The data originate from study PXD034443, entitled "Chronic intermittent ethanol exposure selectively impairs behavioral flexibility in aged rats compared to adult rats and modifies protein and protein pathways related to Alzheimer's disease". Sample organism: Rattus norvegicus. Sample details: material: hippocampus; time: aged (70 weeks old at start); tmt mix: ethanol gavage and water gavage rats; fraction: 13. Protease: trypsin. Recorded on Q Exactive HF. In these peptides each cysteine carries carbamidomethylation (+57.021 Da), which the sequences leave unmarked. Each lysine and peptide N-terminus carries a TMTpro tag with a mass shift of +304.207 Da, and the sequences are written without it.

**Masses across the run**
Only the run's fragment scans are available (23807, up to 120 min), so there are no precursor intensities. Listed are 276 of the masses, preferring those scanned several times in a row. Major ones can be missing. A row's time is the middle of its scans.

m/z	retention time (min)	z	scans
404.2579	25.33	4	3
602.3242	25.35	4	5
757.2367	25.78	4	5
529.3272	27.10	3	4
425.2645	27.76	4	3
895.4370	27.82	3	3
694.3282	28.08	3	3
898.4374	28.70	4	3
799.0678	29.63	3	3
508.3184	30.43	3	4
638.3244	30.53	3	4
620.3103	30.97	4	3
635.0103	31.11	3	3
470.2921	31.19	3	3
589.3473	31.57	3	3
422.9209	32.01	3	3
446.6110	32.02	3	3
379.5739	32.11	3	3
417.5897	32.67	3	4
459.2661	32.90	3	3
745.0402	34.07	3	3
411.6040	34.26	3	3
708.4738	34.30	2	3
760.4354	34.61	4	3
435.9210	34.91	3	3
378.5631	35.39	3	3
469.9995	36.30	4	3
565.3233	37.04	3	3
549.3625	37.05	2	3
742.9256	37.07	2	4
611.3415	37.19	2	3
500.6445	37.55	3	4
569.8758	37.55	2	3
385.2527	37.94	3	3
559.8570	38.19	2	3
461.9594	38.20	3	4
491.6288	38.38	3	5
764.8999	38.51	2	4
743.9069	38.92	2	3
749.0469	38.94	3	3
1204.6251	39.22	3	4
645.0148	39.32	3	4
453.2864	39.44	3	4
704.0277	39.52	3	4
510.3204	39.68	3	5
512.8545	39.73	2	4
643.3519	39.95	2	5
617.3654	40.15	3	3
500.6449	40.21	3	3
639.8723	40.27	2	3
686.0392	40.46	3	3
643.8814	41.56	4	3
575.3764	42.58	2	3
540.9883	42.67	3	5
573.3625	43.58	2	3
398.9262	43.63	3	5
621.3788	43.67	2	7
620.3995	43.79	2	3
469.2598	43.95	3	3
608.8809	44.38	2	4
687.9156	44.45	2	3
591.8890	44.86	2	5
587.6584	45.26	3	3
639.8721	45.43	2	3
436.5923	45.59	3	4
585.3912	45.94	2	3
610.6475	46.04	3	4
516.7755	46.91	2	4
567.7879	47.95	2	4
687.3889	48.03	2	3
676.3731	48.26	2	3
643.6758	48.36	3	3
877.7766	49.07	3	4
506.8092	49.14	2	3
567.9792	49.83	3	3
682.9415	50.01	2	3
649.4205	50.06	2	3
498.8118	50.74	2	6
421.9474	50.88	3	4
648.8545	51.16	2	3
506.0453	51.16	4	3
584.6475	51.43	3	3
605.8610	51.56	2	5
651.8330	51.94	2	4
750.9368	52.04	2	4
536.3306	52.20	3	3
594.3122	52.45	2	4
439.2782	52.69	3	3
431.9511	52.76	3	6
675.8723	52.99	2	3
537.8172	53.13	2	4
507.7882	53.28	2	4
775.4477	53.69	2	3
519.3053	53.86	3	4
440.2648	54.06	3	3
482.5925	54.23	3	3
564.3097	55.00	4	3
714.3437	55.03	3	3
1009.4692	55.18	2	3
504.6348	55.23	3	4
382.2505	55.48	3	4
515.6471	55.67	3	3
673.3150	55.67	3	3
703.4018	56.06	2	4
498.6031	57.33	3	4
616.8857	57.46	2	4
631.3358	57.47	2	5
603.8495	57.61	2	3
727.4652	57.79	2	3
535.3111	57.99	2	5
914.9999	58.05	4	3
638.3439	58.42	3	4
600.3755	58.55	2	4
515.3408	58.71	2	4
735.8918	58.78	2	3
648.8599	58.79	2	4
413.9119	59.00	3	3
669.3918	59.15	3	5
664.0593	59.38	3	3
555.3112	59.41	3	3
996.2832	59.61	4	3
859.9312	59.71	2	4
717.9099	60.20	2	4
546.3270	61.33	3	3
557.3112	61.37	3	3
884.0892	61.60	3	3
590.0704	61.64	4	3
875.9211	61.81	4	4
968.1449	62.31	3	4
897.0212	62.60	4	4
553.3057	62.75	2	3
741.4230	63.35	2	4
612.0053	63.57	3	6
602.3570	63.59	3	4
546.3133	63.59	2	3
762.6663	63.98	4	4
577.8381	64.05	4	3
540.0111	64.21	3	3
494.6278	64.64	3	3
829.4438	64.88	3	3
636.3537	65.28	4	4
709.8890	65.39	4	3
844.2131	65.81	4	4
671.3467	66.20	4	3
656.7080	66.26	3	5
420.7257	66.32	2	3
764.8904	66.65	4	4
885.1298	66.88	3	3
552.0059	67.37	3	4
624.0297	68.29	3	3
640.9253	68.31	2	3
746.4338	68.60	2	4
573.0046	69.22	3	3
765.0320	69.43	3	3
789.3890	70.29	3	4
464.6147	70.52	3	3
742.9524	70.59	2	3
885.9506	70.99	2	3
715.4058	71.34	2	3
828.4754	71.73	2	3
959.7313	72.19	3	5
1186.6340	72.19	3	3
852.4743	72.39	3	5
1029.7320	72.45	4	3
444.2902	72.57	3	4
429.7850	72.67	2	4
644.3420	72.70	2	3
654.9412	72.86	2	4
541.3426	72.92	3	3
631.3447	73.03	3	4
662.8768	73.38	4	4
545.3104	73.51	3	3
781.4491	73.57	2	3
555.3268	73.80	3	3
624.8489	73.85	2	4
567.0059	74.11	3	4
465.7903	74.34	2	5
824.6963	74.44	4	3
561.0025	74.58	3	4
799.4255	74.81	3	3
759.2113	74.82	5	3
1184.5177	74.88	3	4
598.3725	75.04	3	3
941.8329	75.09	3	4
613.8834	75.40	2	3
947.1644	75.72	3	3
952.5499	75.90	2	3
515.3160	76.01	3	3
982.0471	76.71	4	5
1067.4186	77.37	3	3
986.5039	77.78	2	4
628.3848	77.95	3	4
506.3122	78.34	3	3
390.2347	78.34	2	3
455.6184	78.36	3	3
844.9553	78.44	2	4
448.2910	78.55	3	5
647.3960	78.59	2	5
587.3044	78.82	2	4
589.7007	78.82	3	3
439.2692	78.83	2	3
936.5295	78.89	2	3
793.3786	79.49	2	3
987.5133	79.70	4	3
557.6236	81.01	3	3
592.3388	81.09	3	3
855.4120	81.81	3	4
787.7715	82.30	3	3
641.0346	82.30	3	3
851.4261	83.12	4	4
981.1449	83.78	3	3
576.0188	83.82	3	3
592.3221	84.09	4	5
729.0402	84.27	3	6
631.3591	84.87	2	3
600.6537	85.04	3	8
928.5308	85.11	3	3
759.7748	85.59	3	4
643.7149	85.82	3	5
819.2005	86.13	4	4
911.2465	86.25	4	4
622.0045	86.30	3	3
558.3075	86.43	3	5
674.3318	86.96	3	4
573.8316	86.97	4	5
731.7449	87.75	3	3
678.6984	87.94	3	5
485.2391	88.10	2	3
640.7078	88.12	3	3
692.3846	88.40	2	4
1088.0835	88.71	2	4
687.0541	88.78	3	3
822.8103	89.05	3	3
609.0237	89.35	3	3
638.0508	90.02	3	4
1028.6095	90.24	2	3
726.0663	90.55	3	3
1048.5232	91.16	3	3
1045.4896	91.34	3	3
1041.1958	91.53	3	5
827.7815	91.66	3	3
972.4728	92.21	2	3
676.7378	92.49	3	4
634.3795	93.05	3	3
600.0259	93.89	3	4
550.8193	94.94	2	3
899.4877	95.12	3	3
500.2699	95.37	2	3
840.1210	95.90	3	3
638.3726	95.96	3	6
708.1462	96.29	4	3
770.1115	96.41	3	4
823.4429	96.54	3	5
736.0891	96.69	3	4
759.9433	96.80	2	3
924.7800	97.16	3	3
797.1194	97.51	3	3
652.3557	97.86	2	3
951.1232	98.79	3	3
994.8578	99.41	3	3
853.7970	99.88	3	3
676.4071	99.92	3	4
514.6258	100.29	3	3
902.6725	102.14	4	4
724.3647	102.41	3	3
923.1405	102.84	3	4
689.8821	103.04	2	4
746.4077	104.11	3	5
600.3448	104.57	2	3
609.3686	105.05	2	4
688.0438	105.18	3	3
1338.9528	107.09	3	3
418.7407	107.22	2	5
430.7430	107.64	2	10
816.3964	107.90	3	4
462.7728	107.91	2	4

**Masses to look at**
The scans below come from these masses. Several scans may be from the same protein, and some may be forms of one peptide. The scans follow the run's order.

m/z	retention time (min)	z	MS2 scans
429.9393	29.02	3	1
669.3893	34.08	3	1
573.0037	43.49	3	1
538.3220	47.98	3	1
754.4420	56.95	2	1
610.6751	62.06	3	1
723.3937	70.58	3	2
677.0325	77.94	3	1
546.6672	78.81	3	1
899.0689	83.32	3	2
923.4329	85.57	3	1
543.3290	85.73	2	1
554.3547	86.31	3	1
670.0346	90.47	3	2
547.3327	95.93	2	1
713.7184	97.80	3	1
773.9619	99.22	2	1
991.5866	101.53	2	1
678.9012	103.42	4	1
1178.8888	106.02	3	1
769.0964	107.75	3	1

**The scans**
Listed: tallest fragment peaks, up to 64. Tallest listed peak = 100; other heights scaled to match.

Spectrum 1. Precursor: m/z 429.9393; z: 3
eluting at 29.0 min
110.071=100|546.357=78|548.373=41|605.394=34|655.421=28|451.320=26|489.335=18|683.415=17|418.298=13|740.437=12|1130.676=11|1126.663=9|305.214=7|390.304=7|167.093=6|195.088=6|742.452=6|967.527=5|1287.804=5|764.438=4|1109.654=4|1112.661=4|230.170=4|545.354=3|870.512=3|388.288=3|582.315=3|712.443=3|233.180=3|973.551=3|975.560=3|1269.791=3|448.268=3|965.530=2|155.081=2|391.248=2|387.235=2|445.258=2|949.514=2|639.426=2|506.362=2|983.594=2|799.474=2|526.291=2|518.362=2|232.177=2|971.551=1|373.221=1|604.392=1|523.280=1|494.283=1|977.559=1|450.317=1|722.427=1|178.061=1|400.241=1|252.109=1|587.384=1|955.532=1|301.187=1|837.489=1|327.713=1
Best match: LAGHGPK
Confidence: very high, 99%
Other contenders: -
Source protein: Glycogen debranching enzyme (Agl, A6HVA9)
Annotated peaks: 451.320 is y1, 548.373 is y2, 605.394 is y3, 742.452 is y4, 799.474 is y5, 400.241 is y5^2, 870.512 is y6, 418.298 is b1, 489.335 is b2, 546.357 is b3, 683.415 is b4, 740.437 is b5, 837.489 is b6, 587.384 is y3-18, 722.427 is b5-18, 390.304 is a1, 518.362 is a3, 655.421 is a4, 712.443 is a5, 1287.804 is precursor, 155.081 is internal-GP, 167.093 is internal-GH-28, 195.088 is internal-GH, 252.109 is internal-GHG, 110.071 is imm H, 305.214 is cleaved tag

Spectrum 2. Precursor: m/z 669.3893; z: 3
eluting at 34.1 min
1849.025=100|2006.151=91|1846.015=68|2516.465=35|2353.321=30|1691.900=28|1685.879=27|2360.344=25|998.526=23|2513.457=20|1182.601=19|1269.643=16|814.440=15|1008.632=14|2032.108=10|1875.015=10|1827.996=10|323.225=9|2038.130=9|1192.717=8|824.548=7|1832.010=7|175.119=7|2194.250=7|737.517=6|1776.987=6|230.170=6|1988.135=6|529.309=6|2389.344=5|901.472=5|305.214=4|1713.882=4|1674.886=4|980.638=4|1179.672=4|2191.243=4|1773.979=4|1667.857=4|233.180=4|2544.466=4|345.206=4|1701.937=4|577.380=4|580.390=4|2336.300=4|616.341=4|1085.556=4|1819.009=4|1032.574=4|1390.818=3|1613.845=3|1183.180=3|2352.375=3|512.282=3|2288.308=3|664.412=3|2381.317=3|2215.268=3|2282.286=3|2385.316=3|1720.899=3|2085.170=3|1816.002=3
Best match: KSPSPSPTSPGSLR
Confidence: very high, 99%
Other contenders: -
Source protein: Serine/threonine-protein kinase DCLK1 (Dclk1, A0A8I5ZWQ8)
Annotated peaks: 175.119 is y1, 529.309 is y5, 616.341 is y6, 814.440 is y8, 901.472 is y9, 998.526 is y10, 1085.556 is y11, 1182.601 is y12, 1269.643 is y13, 737.517 is b1, 824.548 is b2, 1008.632 is b4, 1192.717 is b6, 1390.818 is b8, 512.282 is y5-17, 1701.937 is b12-17, 980.638 is a4, 2006.151 is precursor, 305.214 is cleaved tag

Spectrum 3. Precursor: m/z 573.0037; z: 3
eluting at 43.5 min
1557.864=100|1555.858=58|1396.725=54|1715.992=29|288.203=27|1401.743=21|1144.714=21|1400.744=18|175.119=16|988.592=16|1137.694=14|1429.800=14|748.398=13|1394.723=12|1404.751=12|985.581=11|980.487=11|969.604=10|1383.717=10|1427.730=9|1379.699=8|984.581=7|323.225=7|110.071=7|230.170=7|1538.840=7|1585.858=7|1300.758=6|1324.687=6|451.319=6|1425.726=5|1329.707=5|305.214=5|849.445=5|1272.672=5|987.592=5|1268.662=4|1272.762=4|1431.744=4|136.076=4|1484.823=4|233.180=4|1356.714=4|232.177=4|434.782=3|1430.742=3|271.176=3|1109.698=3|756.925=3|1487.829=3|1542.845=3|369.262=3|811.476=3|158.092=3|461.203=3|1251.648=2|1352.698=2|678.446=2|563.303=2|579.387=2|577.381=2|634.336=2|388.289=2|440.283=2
Best match: KMTPAYEIR
Confidence: very high, 99%
Other contenders: -
Source protein: ATP-dependent RNA helicase A (Dhx9, A0A8I6ABZ7)
Annotated peaks: 175.119 is y1, 288.203 is y2, 748.398 is y6, 849.445 is y7, 980.487 is y8, 369.262 is b1^2, 434.782 is b2^2, 969.604 is b3, 1137.694 is b5, 1300.758 is b6, 1429.800 is b7, 158.092 is y1-17, 271.176 is y2-17, 1109.698 is a5, 1272.762 is a6, 461.203 is internal-PAYE, 136.076 is imm Y, 305.214 is cleaved tag

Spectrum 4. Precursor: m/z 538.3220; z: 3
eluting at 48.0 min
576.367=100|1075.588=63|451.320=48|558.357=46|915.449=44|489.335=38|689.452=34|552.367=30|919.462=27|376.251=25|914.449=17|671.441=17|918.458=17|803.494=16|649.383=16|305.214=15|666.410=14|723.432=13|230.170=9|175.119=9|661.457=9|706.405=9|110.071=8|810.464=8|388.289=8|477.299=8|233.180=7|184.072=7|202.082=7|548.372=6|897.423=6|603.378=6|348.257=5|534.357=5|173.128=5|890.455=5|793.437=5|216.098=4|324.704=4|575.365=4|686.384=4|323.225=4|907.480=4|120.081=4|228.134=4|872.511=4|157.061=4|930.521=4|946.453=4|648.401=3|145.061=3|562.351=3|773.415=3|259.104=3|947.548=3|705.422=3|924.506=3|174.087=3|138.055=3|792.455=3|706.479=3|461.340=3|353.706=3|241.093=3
Best match: ALSINSGNTK
Confidence: very high, 99%
Other contenders: -
Source protein: Electroneutral sodium bicarbonate exchanger 1 (Slc4a8, Q6RVG2)
Annotated peaks: 451.320 is y1, 552.367 is y2, 666.410 is y3, 723.432 is y4, 810.464 is y5, 924.506 is y6, 376.251 is b1, 489.335 is b2, 576.367 is b3, 689.452 is b4, 803.494 is b5, 947.548 is b7, 534.357 is y2-18, 648.401 is y3-18, 649.383 is y3-17, 324.704 is y3-18^2, 705.422 is y4-18, 706.405 is y4-17, 353.706 is y4-17^2, 792.455 is y5-18, 793.437 is y5-17, 907.480 is y6-17, 558.357 is b3-18, 671.441 is b4-18, 872.511 is b6-18, 930.521 is b7-17, 348.257 is a1, 461.340 is a2, 548.372 is a3, 661.457 is a4, 145.061 is internal-SG, 174.087 is internal-NS-28, 184.072 is internal-NS-18, 202.082 is internal-NS, 216.098 is internal-NT, 228.134 is internal-IN, 241.093 is internal-NSG-18, 259.104 is internal-NSG, 305.214 is cleaved tag

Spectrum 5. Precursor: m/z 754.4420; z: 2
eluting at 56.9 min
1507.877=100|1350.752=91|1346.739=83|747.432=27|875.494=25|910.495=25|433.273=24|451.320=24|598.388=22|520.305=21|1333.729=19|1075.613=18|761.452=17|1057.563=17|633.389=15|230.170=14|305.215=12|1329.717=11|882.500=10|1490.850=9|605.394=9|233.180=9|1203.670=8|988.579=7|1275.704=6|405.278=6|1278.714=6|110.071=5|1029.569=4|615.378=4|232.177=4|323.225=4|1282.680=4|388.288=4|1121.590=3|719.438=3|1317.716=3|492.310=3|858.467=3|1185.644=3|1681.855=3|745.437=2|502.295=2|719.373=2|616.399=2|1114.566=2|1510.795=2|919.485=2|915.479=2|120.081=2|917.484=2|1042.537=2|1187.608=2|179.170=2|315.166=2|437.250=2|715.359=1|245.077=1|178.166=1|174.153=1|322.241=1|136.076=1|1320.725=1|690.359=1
Best match: QSINYFK
Confidence: very high, 99%
Other contenders: -
Source protein: Syndetin (Vps50, F1LSG8)
Annotated peaks: 451.320 is y1, 598.388 is y2, 761.452 is y3, 875.494 is y4, 988.579 is y5, 1075.613 is y6, 433.273 is b1, 520.305 is b2, 633.389 is b3, 747.432 is b4, 910.495 is b5, 1057.563 is b6, 858.467 is y4-17, 502.295 is b2-18, 615.378 is b3-18, 405.278 is a1, 492.310 is a2, 605.394 is a3, 719.438 is a4, 882.500 is a5, 1029.569 is a6, 745.437 is precursor-18^2, 1507.877 is precursor, 315.166 is internal-SIN, 120.081 is imm F, 136.076 is imm Y, 305.215 is cleaved tag

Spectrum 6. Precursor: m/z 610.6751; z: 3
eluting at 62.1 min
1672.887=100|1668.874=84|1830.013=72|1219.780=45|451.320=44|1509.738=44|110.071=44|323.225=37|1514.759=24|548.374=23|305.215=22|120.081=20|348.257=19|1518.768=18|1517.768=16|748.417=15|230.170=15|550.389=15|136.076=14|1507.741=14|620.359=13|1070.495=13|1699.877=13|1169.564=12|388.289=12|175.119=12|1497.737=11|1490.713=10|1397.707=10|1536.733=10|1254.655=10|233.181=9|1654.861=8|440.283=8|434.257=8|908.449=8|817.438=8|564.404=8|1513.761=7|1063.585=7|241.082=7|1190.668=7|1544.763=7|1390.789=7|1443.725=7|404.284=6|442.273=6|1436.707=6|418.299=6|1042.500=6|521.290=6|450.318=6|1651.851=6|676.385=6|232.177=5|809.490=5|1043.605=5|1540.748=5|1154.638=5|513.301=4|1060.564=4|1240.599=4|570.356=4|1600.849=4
Best match: DTVQCLCVVK
Confidence: high, 90%
Other contenders: -
Annotated peaks: 451.320 is y1, 550.389 is y2, 809.490 is y4, 521.290 is b2, 620.359 is b3, 748.417 is b4, 908.449 is b5, 1830.013 is precursor, 305.215 is cleaved tag

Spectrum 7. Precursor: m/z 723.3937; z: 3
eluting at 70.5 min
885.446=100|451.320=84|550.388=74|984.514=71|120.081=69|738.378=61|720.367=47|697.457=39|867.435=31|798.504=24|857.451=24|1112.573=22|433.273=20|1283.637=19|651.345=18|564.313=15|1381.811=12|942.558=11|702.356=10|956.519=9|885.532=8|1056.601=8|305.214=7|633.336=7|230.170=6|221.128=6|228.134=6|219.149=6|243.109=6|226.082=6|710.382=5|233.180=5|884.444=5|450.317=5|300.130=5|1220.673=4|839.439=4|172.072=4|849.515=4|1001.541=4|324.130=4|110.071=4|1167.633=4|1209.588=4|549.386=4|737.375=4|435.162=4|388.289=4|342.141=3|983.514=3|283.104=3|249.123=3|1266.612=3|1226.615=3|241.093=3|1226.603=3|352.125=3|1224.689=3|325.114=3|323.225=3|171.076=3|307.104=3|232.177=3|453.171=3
Best match: QMSSFVQNGSTFVK
Confidence: very high, 99%
Other contenders: -
Source protein: Glycogen debranching enzyme (Agl, A6HVA9)
Annotated peaks: 451.320 is y1, 550.388 is y2, 697.457 is y3, 798.504 is y4, 885.532 is y5, 942.558 is y6, 1056.601 is y7, 433.273 is b1, 564.313 is b2, 651.345 is b3, 738.378 is b4, 885.446 is b5, 984.514 is b6, 1112.573 is b7, 1226.615 is b8, 1283.637 is b9, 1167.633 is y8-17, 633.336 is b3-18, 720.367 is b4-18, 867.435 is b5-18, 1209.588 is b8-17, 1266.612 is b9-17, 710.382 is a4, 857.451 is a5, 956.519 is a6, 172.072 is internal-NG, 221.128 is internal-TF-28, 228.134 is internal-VQ, 243.109 is internal-QN, 249.123 is internal-TF, 300.130 is internal-QNG, 120.081 is imm F, 305.214 is cleaved tag

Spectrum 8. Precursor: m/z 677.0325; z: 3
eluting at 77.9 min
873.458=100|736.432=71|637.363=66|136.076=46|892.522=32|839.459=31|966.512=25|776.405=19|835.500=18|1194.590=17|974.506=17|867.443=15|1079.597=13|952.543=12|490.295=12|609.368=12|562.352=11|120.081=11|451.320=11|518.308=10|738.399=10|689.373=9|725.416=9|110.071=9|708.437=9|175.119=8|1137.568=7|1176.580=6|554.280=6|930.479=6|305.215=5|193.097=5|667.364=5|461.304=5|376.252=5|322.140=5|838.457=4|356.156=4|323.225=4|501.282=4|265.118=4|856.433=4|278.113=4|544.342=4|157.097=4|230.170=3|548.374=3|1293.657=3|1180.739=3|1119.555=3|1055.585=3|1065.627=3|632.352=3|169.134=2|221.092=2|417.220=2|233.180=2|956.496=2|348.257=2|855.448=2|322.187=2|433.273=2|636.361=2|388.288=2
Best match: AGGFVVGYTPSGNPVFR
Confidence: very high, 99%
Other contenders: -
Source protein: Exportin-5 (Xpo5, A0A8I6AKL8)
Annotated peaks: 175.119 is y1, 322.187 is y2, 518.308 is y4, 632.352 is y5, 689.373 is y6, 776.405 is y7, 873.458 is y8, 974.506 is y9, 1137.568 is y10, 1194.590 is y11, 1293.657 is y12, 376.252 is b1, 433.273 is b2, 490.295 is b3, 637.363 is b4, 736.432 is b5, 835.500 is b6, 892.522 is b7, 1055.585 is b8, 501.282 is y4-17, 855.448 is y8-18, 856.433 is y8-17, 956.496 is y9-18, 1119.555 is y10-18, 1176.580 is y11-18, 348.257 is a1, 609.368 is a4, 708.437 is a5, 157.097 is internal-VG, 193.097 is internal-GY-28, 221.092 is internal-GY, 265.118 is internal-YT, 322.140 is internal-GYT, 356.156 is internal-PSGN, 120.081 is imm F, 136.076 is imm Y, 305.215 is cleaved tag
Likely also present: GVTYNIIVEALHNQR, 3+, precursor 677.72. Ions: 417.220 is y3, 461.304 is b2, 554.280 is y4, 562.352 is b3, 667.364 is y5, 725.416 is b4, 738.399 is y6, 839.459 is b5, 867.443 is y7, 952.543 is b6, 966.512 is y8, 1065.627 is b7, 1079.597 is y9

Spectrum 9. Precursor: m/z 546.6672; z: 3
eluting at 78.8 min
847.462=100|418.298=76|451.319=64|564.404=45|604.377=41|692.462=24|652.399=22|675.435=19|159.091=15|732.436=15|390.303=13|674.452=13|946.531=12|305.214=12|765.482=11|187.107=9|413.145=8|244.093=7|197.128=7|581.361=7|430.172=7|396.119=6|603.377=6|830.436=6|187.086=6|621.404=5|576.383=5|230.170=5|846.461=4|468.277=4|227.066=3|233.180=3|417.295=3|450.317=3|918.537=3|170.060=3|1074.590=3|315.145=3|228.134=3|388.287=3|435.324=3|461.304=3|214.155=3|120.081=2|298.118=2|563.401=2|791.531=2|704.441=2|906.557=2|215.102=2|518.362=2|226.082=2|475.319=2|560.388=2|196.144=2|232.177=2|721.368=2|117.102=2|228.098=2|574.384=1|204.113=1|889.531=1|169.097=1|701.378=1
Best match: IWQDVQLK
Confidence: very high, 99%
Other contenders: -
Source protein: Syndetin (Vps50, F1LSG8)
Annotated peaks: 451.319 is y1, 564.404 is y2, 692.462 is y3, 791.531 is y4, 906.557 is y5, 418.298 is b1, 604.377 is b2, 732.436 is b3, 847.462 is b4, 946.531 is b5, 1074.590 is b6, 674.452 is y3-18, 675.435 is y3-17, 889.531 is y5-17, 830.436 is b4-17, 390.303 is a1, 576.383 is a2, 704.441 is a3, 918.537 is a5, 187.107 is internal-DV-28, 215.102 is internal-DV, 228.134 is internal-VQ, 244.093 is internal-QD, 315.145 is internal-WQ, 430.172 is internal-WQD, 159.091 is imm W, 305.214 is cleaved tag

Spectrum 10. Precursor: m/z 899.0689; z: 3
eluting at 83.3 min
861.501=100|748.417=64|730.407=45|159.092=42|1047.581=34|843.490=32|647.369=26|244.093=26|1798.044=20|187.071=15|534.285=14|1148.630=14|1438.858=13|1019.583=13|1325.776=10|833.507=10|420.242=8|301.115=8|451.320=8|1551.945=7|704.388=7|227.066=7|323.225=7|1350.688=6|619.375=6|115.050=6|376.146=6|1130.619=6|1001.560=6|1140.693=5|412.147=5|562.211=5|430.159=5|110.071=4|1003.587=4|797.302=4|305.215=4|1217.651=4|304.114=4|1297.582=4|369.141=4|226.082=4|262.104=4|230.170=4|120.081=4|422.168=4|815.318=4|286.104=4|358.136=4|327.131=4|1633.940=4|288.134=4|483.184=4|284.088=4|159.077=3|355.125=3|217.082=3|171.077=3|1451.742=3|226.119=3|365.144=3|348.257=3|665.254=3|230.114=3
Best match: unidentified

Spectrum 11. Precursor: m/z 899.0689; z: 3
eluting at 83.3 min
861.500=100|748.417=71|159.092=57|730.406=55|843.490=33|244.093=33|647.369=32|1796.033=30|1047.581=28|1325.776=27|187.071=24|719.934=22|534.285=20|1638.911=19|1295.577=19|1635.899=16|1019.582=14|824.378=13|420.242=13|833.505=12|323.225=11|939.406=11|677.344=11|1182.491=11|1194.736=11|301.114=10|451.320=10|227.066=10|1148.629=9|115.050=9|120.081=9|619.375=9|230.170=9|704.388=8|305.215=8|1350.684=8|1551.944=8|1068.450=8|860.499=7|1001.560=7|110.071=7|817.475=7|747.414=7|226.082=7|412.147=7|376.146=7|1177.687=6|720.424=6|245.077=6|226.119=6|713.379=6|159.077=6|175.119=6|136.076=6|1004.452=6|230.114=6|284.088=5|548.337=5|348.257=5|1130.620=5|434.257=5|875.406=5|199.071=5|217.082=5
Best match: DNLTLWTSDTQGDEAEAGEGGE(-18.01)N
Confidence: very low, 20%
Other contenders: DNLTLWTSDT(-18.01)QGDEAEAGEGGEN, very low, 5%
Source protein: 14-3-3 protein zeta/delta (Ywhaz, P63102), if the peptide is right
Annotated peaks (best match): 244.093 is y2, 301.114 is y3, 420.242 is b1, 534.285 is b2, 647.369 is b3, 748.417 is b4, 861.500 is b5, 1047.581 is b6, 1148.629 is b7, 1350.684 is b9, 115.050 is y1-18, 226.082 is y2-18, 227.066 is y2-17, 284.088 is y3-17, 730.406 is b4-18, 843.490 is b5-18, 1130.620 is b7-18, 619.375 is a3, 720.424 is a4, 833.505 is a5, 1019.582 is a6, 159.077 is internal-GE-28, 187.071 is internal-GE, 199.071 is internal-DT-18, 217.082 is internal-DT, 230.114 is internal-TQ, 245.077 is internal-DE, 159.092 is imm W, 305.215 is cleaved tag

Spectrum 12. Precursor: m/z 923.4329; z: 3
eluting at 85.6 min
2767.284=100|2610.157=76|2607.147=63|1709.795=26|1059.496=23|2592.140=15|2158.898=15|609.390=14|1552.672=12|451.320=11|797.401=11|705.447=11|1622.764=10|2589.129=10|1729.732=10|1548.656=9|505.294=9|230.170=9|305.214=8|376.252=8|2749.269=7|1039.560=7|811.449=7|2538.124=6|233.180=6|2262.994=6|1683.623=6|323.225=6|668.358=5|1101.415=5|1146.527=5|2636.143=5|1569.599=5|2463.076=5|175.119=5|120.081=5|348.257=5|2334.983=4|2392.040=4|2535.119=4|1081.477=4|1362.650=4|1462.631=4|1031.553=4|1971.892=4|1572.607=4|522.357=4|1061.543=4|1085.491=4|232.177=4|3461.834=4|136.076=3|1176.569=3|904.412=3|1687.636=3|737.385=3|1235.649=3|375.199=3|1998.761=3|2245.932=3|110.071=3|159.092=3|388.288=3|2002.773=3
Best match: AEYEFDSPYWDDISDSAK with a sodium ion in place of a proton (+21.982 Da); the site is not settled
Confidence: high, 90%
Other contenders: -
Source protein: calcium/calmodulin-dependent protein kinase (Camk1d, A6JLY7)
Annotated peaks: 451.320 is y1, 522.357 is y2, 609.390 is y3, 811.449 is y5, 1039.560 is y7, 1176.569 is y8, 1362.650 is y9, 1622.764 is y11, 1709.795 is y12, 1971.892 is y14, 376.252 is b1, 505.294 is b2, 668.358 is b3, 797.401 is b4, 1059.496 is b6, 1146.527 is b7, 1729.732 is b11, 348.257 is a1, 120.081 is imm F, 136.076 is imm Y, 159.092 is imm W, 305.214 is cleaved tag

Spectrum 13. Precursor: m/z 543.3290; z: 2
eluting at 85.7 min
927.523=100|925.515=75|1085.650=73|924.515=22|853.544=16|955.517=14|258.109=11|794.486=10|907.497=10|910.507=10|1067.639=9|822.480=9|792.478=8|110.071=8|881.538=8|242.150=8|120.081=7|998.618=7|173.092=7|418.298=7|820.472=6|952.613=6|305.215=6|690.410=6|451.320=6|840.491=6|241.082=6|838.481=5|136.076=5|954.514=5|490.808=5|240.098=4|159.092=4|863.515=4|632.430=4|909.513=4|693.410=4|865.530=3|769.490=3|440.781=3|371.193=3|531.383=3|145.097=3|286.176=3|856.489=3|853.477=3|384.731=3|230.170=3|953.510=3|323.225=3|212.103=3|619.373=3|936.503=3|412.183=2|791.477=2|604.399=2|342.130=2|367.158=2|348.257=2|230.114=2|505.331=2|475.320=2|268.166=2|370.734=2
Best match: no confident match

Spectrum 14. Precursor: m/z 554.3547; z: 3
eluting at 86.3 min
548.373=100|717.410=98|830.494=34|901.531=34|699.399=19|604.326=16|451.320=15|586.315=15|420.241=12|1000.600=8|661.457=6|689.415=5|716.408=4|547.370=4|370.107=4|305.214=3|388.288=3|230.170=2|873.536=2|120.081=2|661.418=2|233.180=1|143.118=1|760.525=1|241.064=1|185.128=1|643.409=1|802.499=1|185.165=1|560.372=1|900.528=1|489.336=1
Best match: DPSLLAVIPK
Confidence: very high, 99%
Other contenders: -
Source protein: Exportin-5 (Xpo5, A0A8I6AKL8)
Annotated peaks: 451.320 is y1, 548.373 is y2, 661.457 is y3, 760.525 is y4, 420.241 is b1, 604.326 is b3, 717.410 is b4, 830.494 is b5, 901.531 is b6, 1000.600 is b7, 586.315 is b3-18, 699.399 is b4-18, 689.415 is a4, 802.499 is a5, 873.536 is a6, 185.128 is internal-LA, 305.214 is cleaved tag

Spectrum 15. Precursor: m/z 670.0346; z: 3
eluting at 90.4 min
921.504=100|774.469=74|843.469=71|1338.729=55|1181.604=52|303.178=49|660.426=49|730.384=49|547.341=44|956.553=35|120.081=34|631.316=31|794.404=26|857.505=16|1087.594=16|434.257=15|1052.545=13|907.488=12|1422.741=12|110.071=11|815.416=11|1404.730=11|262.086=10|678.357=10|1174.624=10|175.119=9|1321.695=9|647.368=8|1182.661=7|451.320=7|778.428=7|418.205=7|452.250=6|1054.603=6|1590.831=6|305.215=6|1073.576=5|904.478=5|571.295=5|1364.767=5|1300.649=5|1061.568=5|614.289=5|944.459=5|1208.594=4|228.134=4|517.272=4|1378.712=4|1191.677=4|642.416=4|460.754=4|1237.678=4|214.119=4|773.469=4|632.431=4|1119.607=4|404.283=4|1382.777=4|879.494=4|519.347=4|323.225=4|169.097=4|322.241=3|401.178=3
Best match: ELINM(+15.99)MLLVNVDQR
Confidence: very high, 99%
Other contenders: -
Source protein: Serine/threonine-protein kinase DCLK1 (Dclk1, A0A8I5ZWQ8)
Annotated peaks: 175.119 is y1, 303.178 is y2, 418.205 is y3, 517.272 is y4, 631.316 is y5, 730.384 is y6, 843.469 is y7, 956.553 is y8, 1087.594 is y9, 434.257 is b1, 547.341 is b2, 660.426 is b3, 774.469 is b4, 921.504 is b5, 1052.545 is b6, 401.178 is y3-17, 614.289 is y5-17, 642.416 is b3-18, 857.505 is b5-64, 904.478 is b5-17, 519.347 is a2, 632.431 is a3, 214.119 is internal-VN, 228.134 is internal-IN, 262.086 is internal-NM(+15.99), 305.215 is cleaved tag

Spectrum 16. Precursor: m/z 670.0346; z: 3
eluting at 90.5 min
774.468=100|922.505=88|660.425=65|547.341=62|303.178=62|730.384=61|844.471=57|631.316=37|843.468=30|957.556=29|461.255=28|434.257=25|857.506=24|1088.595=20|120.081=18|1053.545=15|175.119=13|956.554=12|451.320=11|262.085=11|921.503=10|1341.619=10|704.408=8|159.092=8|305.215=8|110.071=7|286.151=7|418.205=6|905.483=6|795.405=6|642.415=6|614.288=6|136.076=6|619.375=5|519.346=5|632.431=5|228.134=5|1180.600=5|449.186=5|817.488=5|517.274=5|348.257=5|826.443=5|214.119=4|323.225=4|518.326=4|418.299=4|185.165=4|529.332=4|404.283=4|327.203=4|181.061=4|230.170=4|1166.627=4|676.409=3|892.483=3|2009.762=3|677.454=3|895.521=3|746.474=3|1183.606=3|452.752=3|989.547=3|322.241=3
The same precursor as scan 15 and at about the same time. Recurring here: scan 15's y1, y2, y3, y4, y5, y6, y7 and y8.
Best match: ELINM(+15.99)MLLVNVDQR
Confidence: very high, 99%
Other contenders: -
Source protein: Serine/threonine-protein kinase DCLK1 (Dclk1, A0A8I5ZWQ8)
Annotated peaks: 175.119 is y1, 303.178 is y2, 418.205 is y3, 517.274 is y4, 631.316 is y5, 730.384 is y6, 843.468 is y7, 956.554 is y8, 434.257 is b1, 547.341 is b2, 660.425 is b3, 774.468 is b4, 921.503 is b5, 286.151 is y2-17, 614.288 is y5-17, 826.443 is y7-17, 529.332 is b2-18, 642.415 is b3-18, 857.506 is b5-64, 519.346 is a2, 632.431 is a3, 746.474 is a4, 214.119 is internal-VN, 228.134 is internal-IN, 262.085 is internal-NM(+15.99), 327.203 is internal-LVN, 305.215 is cleaved tag

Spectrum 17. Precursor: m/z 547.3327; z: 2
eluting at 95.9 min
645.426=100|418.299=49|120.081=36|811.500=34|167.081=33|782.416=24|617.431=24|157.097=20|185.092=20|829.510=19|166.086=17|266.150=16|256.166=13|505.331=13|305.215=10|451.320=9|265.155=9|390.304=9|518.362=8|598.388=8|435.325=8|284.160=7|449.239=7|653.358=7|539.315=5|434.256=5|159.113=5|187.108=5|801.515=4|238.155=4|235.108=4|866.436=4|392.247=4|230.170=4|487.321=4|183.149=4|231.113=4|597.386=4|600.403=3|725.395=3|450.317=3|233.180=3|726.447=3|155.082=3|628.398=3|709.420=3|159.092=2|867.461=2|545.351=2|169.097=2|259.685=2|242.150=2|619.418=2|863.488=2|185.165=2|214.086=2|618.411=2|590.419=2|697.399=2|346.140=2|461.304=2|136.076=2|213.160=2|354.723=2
Best match: LQVPSVF
Confidence: moderate, 75%
Other contenders: -
Source protein: Electroneutral sodium bicarbonate exchanger 1 (Slc4a8, Q6RVG2) (or a close relative), if the peptide is right
Annotated peaks: 166.086 is y1, 265.155 is y2, 449.239 is y4, 418.299 is b1, 645.426 is b3, 829.510 is b5, 628.398 is b3-17, 811.500 is b5-18, 390.304 is a1, 518.362 is a2, 617.431 is a3, 801.515 is a5, 157.097 is internal-PS-28, 159.113 is internal-SV-28, 167.081 is internal-PS-18, 169.097 is internal-SV-18, 185.092 is internal-PS, 187.108 is internal-SV, 266.150 is internal-VPS-18, 284.160 is internal-VPS, 120.081 is imm F, 305.215 is cleaved tag

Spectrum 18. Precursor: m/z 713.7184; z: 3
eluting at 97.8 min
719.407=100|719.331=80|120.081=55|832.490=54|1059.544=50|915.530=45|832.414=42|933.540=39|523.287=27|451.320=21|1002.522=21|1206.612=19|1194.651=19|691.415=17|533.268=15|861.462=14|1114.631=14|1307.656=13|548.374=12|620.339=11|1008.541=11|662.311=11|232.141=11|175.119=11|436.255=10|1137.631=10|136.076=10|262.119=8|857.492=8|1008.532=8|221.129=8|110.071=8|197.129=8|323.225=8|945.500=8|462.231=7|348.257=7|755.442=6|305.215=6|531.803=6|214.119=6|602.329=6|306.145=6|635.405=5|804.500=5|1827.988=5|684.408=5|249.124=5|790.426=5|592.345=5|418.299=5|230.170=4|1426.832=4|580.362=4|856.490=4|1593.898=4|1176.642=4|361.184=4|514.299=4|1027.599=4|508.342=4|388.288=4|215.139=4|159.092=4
Best match: MSPVITFGGLLGEATEGR
Confidence: very high, 99%
Other contenders: -
Source protein: Electroneutral sodium bicarbonate exchanger 1 (Slc4a8, Q6RVG2) (or a close relative)
Annotated peaks: 175.119 is y1, 232.141 is y2, 361.184 is y3, 462.231 is y4, 533.268 is y5, 662.311 is y6, 719.331 is y7, 832.414 is y8, 945.500 is y9, 1002.522 is y10, 1059.544 is y11, 1206.612 is y12, 1307.656 is y13, 436.255 is b1, 523.287 is b2, 620.339 is b3, 719.407 is b4, 832.490 is b5, 933.540 is b6, 1137.631 is b8, 1194.651 is b9, 602.329 is b3-18, 915.530 is b6-18, 1176.642 is b9-18, 592.345 is a3, 691.415 is a4, 804.500 is a5, 197.129 is internal-PV, 215.139 is internal-IT, 221.129 is internal-TF-28, 249.124 is internal-TF, 262.119 is internal-FGG, 306.145 is internal-TFG, 120.081 is imm F, 305.215 is cleaved tag

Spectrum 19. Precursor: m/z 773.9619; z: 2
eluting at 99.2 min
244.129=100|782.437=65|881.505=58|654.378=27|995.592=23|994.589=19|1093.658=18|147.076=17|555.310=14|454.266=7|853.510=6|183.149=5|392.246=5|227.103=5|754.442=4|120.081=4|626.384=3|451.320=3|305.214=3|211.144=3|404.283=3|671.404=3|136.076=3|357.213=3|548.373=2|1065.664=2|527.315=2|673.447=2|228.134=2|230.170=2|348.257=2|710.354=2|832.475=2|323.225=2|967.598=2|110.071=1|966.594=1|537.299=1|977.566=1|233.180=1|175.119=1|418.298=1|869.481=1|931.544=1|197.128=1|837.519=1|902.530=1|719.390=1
Best match: SYVQVLVPLPQ
Confidence: very high, 99%
Other contenders: -
Source protein: Endophilin-A2 (Sh3gl1, O35964)
Annotated peaks: 147.076 is y1, 244.129 is y2, 357.213 is y3, 454.266 is y4, 392.246 is b1, 555.310 is b2, 654.378 is b3, 782.437 is b4, 881.505 is b5, 994.589 is b6, 1093.658 is b7, 227.103 is y2-17, 537.299 is b2-18, 977.566 is b6-17, 527.315 is a2, 626.384 is a3, 754.442 is a4, 853.510 is a5, 966.594 is a6, 1065.664 is a7, 183.149 is internal-PL-28, 197.128 is internal-VP, 211.144 is internal-PL, 228.134 is internal-VQ, 136.076 is imm Y, 305.214 is cleaved tag, 967.598 is a6 M+1, 995.592 is b6 M+1

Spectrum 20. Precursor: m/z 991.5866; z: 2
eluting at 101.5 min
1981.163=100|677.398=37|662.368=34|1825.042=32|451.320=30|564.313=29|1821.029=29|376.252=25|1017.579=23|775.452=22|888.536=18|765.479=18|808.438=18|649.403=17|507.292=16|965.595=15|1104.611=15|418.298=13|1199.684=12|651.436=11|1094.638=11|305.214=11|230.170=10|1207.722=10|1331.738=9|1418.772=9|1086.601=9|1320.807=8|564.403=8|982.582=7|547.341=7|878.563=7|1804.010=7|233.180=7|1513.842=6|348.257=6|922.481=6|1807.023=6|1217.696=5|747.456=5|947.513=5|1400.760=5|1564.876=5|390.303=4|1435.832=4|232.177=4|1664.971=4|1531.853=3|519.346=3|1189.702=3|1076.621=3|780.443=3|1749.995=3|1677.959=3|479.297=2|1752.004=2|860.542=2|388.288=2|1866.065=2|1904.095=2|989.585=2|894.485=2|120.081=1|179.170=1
Best match: LEDILESINSIK
Confidence: very high, 99%
Other contenders: -
Source protein: Transmembrane emp24 domain-containing protein 5 (Tmed5, Q6AXN3)
Annotated peaks: 451.320 is y1, 564.403 is y2, 651.436 is y3, 765.479 is y4, 878.563 is y5, 965.595 is y6, 1094.638 is y7, 1207.722 is y8, 1320.807 is y9, 1435.832 is y10, 1564.876 is y11, 418.298 is b1, 547.341 is b2, 662.368 is b3, 775.452 is b4, 888.536 is b5, 1017.579 is b6, 1104.611 is b7, 1217.696 is b8, 1331.738 is b9, 1418.772 is b10, 1531.853 is b11, 1076.621 is y7-18, 1189.702 is y8-18, 1086.601 is b7-18, 1199.684 is b8-18, 1400.760 is b10-18, 1513.842 is b11-18, 390.303 is a1, 519.346 is a2, 747.456 is a4, 860.542 is a5, 989.585 is a6, 982.582 is precursor-18^2, 305.214 is cleaved tag

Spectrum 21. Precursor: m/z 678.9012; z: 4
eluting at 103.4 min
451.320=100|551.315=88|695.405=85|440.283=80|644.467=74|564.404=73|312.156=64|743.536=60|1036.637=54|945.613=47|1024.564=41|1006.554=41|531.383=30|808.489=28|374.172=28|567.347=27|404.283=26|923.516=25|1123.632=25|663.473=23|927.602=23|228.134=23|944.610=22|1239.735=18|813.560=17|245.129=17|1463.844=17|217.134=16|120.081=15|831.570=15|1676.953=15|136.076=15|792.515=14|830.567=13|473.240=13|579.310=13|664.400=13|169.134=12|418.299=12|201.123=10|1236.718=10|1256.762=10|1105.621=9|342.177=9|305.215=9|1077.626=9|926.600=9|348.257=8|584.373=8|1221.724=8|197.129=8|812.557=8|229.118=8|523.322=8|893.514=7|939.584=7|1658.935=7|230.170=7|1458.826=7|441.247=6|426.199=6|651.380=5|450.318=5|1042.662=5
Best match: VYQIDTVINLNVPFEVIK
Confidence: very high, 99%
Other contenders: -
Source protein: GTP:AMP phosphotransferase AK3, mitochondrial (Ak3, P29411)
Annotated peaks: 451.320 is y1, 564.404 is y2, 663.473 is y3, 792.515 is y4, 939.584 is y5, 1036.637 is y6, 404.283 is b1, 567.347 is b2, 695.405 is b3, 808.489 is b4, 923.516 is b5, 1024.564 is b6, 1123.632 is b7, 1236.718 is b8, 1463.844 is b10, 1676.953 is b12, 1006.554 is b6-18, 1105.621 is b7-18, 1658.935 is b12-18, 169.134 is internal-VP-28, 197.129 is internal-VP, 201.123 is internal-TV, 217.134 is internal-PF-28, 228.134 is internal-IN, 229.118 is internal-ID, 245.129 is internal-PF, 342.177 is internal-NLN, 374.172 is internal-PFE, 441.247 is internal-NLNV, 473.240 is internal-VPFE, 120.081 is imm F, 136.076 is imm Y, 305.215 is cleaved tag

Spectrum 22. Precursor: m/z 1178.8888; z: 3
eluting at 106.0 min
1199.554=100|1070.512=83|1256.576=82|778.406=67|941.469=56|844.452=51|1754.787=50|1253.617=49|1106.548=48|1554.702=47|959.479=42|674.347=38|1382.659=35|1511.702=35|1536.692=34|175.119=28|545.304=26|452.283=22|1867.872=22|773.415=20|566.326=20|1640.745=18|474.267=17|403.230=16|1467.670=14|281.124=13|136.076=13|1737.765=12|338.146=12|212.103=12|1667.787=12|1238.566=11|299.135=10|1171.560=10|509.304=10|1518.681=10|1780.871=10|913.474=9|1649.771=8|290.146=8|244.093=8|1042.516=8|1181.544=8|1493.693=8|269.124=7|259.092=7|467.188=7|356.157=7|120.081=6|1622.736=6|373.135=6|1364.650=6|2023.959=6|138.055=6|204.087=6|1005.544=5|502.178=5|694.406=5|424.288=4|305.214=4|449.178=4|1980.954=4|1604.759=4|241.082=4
Best match: FGGPDYEEGPNSLINEEEFFDAVEAALDR
Confidence: very high, 99%
Other contenders: -
Source protein: Ceramide transfer protein (Cert1, D4ACN6)
Annotated peaks: 175.119 is y1, 290.146 is y2, 403.230 is y3, 474.267 is y4, 545.304 is y5, 674.347 is y6, 773.415 is y7, 844.452 is y8, 959.479 is y9, 1106.548 is y10, 1253.617 is y11, 1382.659 is y12, 1511.702 is y13, 1640.745 is y14, 1754.787 is y15, 1867.872 is y16, 1980.954 is y17, 452.283 is b1, 509.304 is b2, 566.326 is b3, 778.406 is b5, 941.469 is b6, 1070.512 is b7, 1199.554 is b8, 1256.576 is b9, 1467.670 is b11, 1554.702 is b12, 1667.787 is b13, 1780.871 is b14, 2023.959 is b16, 1364.650 is y12-18, 1493.693 is y13-18, 1622.736 is y14-18, 1737.765 is y15-17, 1181.544 is b8-18, 1238.566 is b9-18, 1536.692 is b12-18, 1649.771 is b13-18, 424.288 is a1, 913.474 is a6, 1042.516 is a7, 1171.560 is a8, 212.103 is internal-PN, 241.082 is internal-EE-18, 244.093 is internal-NE, 259.092 is internal-EE, 269.124 is internal-GPN, 281.124 is internal-PNS-18, 299.135 is internal-PNS, 356.157 is internal-GPNS, 373.135 is internal-NEE, 502.178 is internal-NEEE, 120.081 is imm F, 136.076 is imm Y, 305.214 is cleaved tag

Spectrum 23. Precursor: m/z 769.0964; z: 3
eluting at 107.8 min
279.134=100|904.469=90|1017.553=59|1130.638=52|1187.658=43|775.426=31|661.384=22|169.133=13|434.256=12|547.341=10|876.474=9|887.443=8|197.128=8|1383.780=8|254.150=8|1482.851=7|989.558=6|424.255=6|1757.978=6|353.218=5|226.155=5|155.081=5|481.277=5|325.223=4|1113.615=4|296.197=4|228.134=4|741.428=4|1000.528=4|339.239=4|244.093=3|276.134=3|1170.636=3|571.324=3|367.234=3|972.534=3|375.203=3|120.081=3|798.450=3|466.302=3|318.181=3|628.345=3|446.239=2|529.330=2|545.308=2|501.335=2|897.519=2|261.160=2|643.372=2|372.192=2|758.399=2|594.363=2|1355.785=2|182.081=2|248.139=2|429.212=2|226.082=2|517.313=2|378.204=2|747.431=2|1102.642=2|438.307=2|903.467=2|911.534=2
Best match: ELNNEILGPVVQFLGVPY
Confidence: very high, 99%
Other contenders: -
Source protein: Neuroligin-2 (Nlgn2, Q62888)
Annotated peaks: 182.081 is y1, 279.134 is y2, 378.204 is y3, 434.256 is b1, 547.341 is b2, 661.384 is b3, 775.426 is b4, 904.469 is b5, 1017.553 is b6, 1130.638 is b7, 1187.658 is b8, 1383.780 is b10, 1482.851 is b11, 1757.978 is b13, 529.330 is b2-18, 643.372 is b3-18, 758.399 is b4-17, 887.443 is b5-17, 1000.528 is b6-17, 1113.615 is b7-17, 1170.636 is b8-17, 747.431 is a4, 876.474 is a5, 989.558 is a6, 1102.642 is a7, 1355.785 is a10, 155.081 is internal-GP, 169.133 is internal-PV-28, 197.128 is internal-PV, 226.082 is internal-NE-18, 228.134 is internal-LN, 244.093 is internal-NE, 248.139 is internal-QF-28, 254.150 is internal-GPV, 261.160 is internal-FL, 276.134 is internal-QF, 296.197 is internal-PVV, 318.181 is internal-FLG, 353.218 is internal-GPVV, 367.234 is internal-LGPV, 375.203 is internal-VQF, 424.255 is internal-PVVQ, 446.239 is internal-QFLG, 571.324 is internal-PVVQF, 120.081 is imm F

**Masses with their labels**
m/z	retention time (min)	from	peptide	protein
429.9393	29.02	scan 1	LAGHGPK	Agl
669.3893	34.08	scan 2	KSPSPSPTSPGSLR	Dclk1
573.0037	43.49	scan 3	KMTPAYEIR	Dhx9
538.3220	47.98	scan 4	ALSINSGNTK	Slc4a8
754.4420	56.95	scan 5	QSINYFK	Vps50
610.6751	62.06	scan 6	DTVQCLCVVK	-
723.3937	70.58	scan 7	QMSSFVQNGSTFVK	Agl
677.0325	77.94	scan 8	AGGFVVGYTPSGNPVFR	Xpo5
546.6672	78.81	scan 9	IWQDVQLK	Vps50
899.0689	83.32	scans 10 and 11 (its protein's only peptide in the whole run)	DNLTLWTSDTQGDEAEAGEGGE(-18.01)N (only a guess)	Ywhaz, if the peptide is right (rests on one peptide)
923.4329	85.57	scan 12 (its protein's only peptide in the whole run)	AEYEFDSPYWDDISDSAK, carrying a sodium ion in place of a proton (+21.982 Da) at an undetermined site	Camk1d (rests on one peptide)
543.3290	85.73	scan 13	unknown	-
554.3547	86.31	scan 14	DPSLLAVIPK	Xpo5
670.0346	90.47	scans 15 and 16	ELINM(+15.99)MLLVNVDQR	Dclk1
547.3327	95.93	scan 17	LQVPSVF (uncertain)	Slc4a8 (or a close relative), if the peptide is right
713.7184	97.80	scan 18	MSPVITFGGLLGEATEGR	Slc4a8 (or a close relative)
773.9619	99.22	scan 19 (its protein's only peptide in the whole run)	SYVQVLVPLPQ	Sh3gl1 (rests on one peptide)
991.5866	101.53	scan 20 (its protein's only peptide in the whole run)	LEDILESINSIK	Tmed5 (rests on one peptide)
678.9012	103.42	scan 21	VYQIDTVINLNVPFEVIK	Ak3
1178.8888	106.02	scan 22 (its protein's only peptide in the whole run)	FGGPDYEEGPNSLINEEEFFDAVEAALDR	Cert1 (rests on one peptide)
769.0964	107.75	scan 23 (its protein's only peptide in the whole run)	ELNNEILGPVVQFLGVPY	Nlgn2 (rests on one peptide)

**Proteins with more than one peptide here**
- Scans 1 and 7: 2 peptides of Glycogen debranching enzyme (Agl, A6HVA9). These scans cover residues 409-415 and 1025-1038 of its 1532 residues.
- Scans 2, 15 and 16: 2 peptides of Serine/threonine-protein kinase DCLK1 (Dclk1, A0A8I5ZWQ8). These scans cover residues 329-342 and 638-651 of its 756 residues.
- Scans 4 and 18: 2 peptides of Electroneutral sodium bicarbonate exchanger 1 (Slc4a8, Q6RVG2). These scans cover residues 490-507 and 1077-1086 of its 1092 residues. 1 of the peptides could also come from a close relative. Scan 17 may belong here too.
- Scans 5 and 9: 2 peptides of Syndetin (Vps50, F1LSG8). These scans cover residues 387-394 and 444-450 of its 964 residues.
- Scans 8 and 14: 2 peptides of Exportin-5 (Xpo5, A0A8I6AKL8). These scans cover residues 387-396 and 763-779 of its 1221 residues.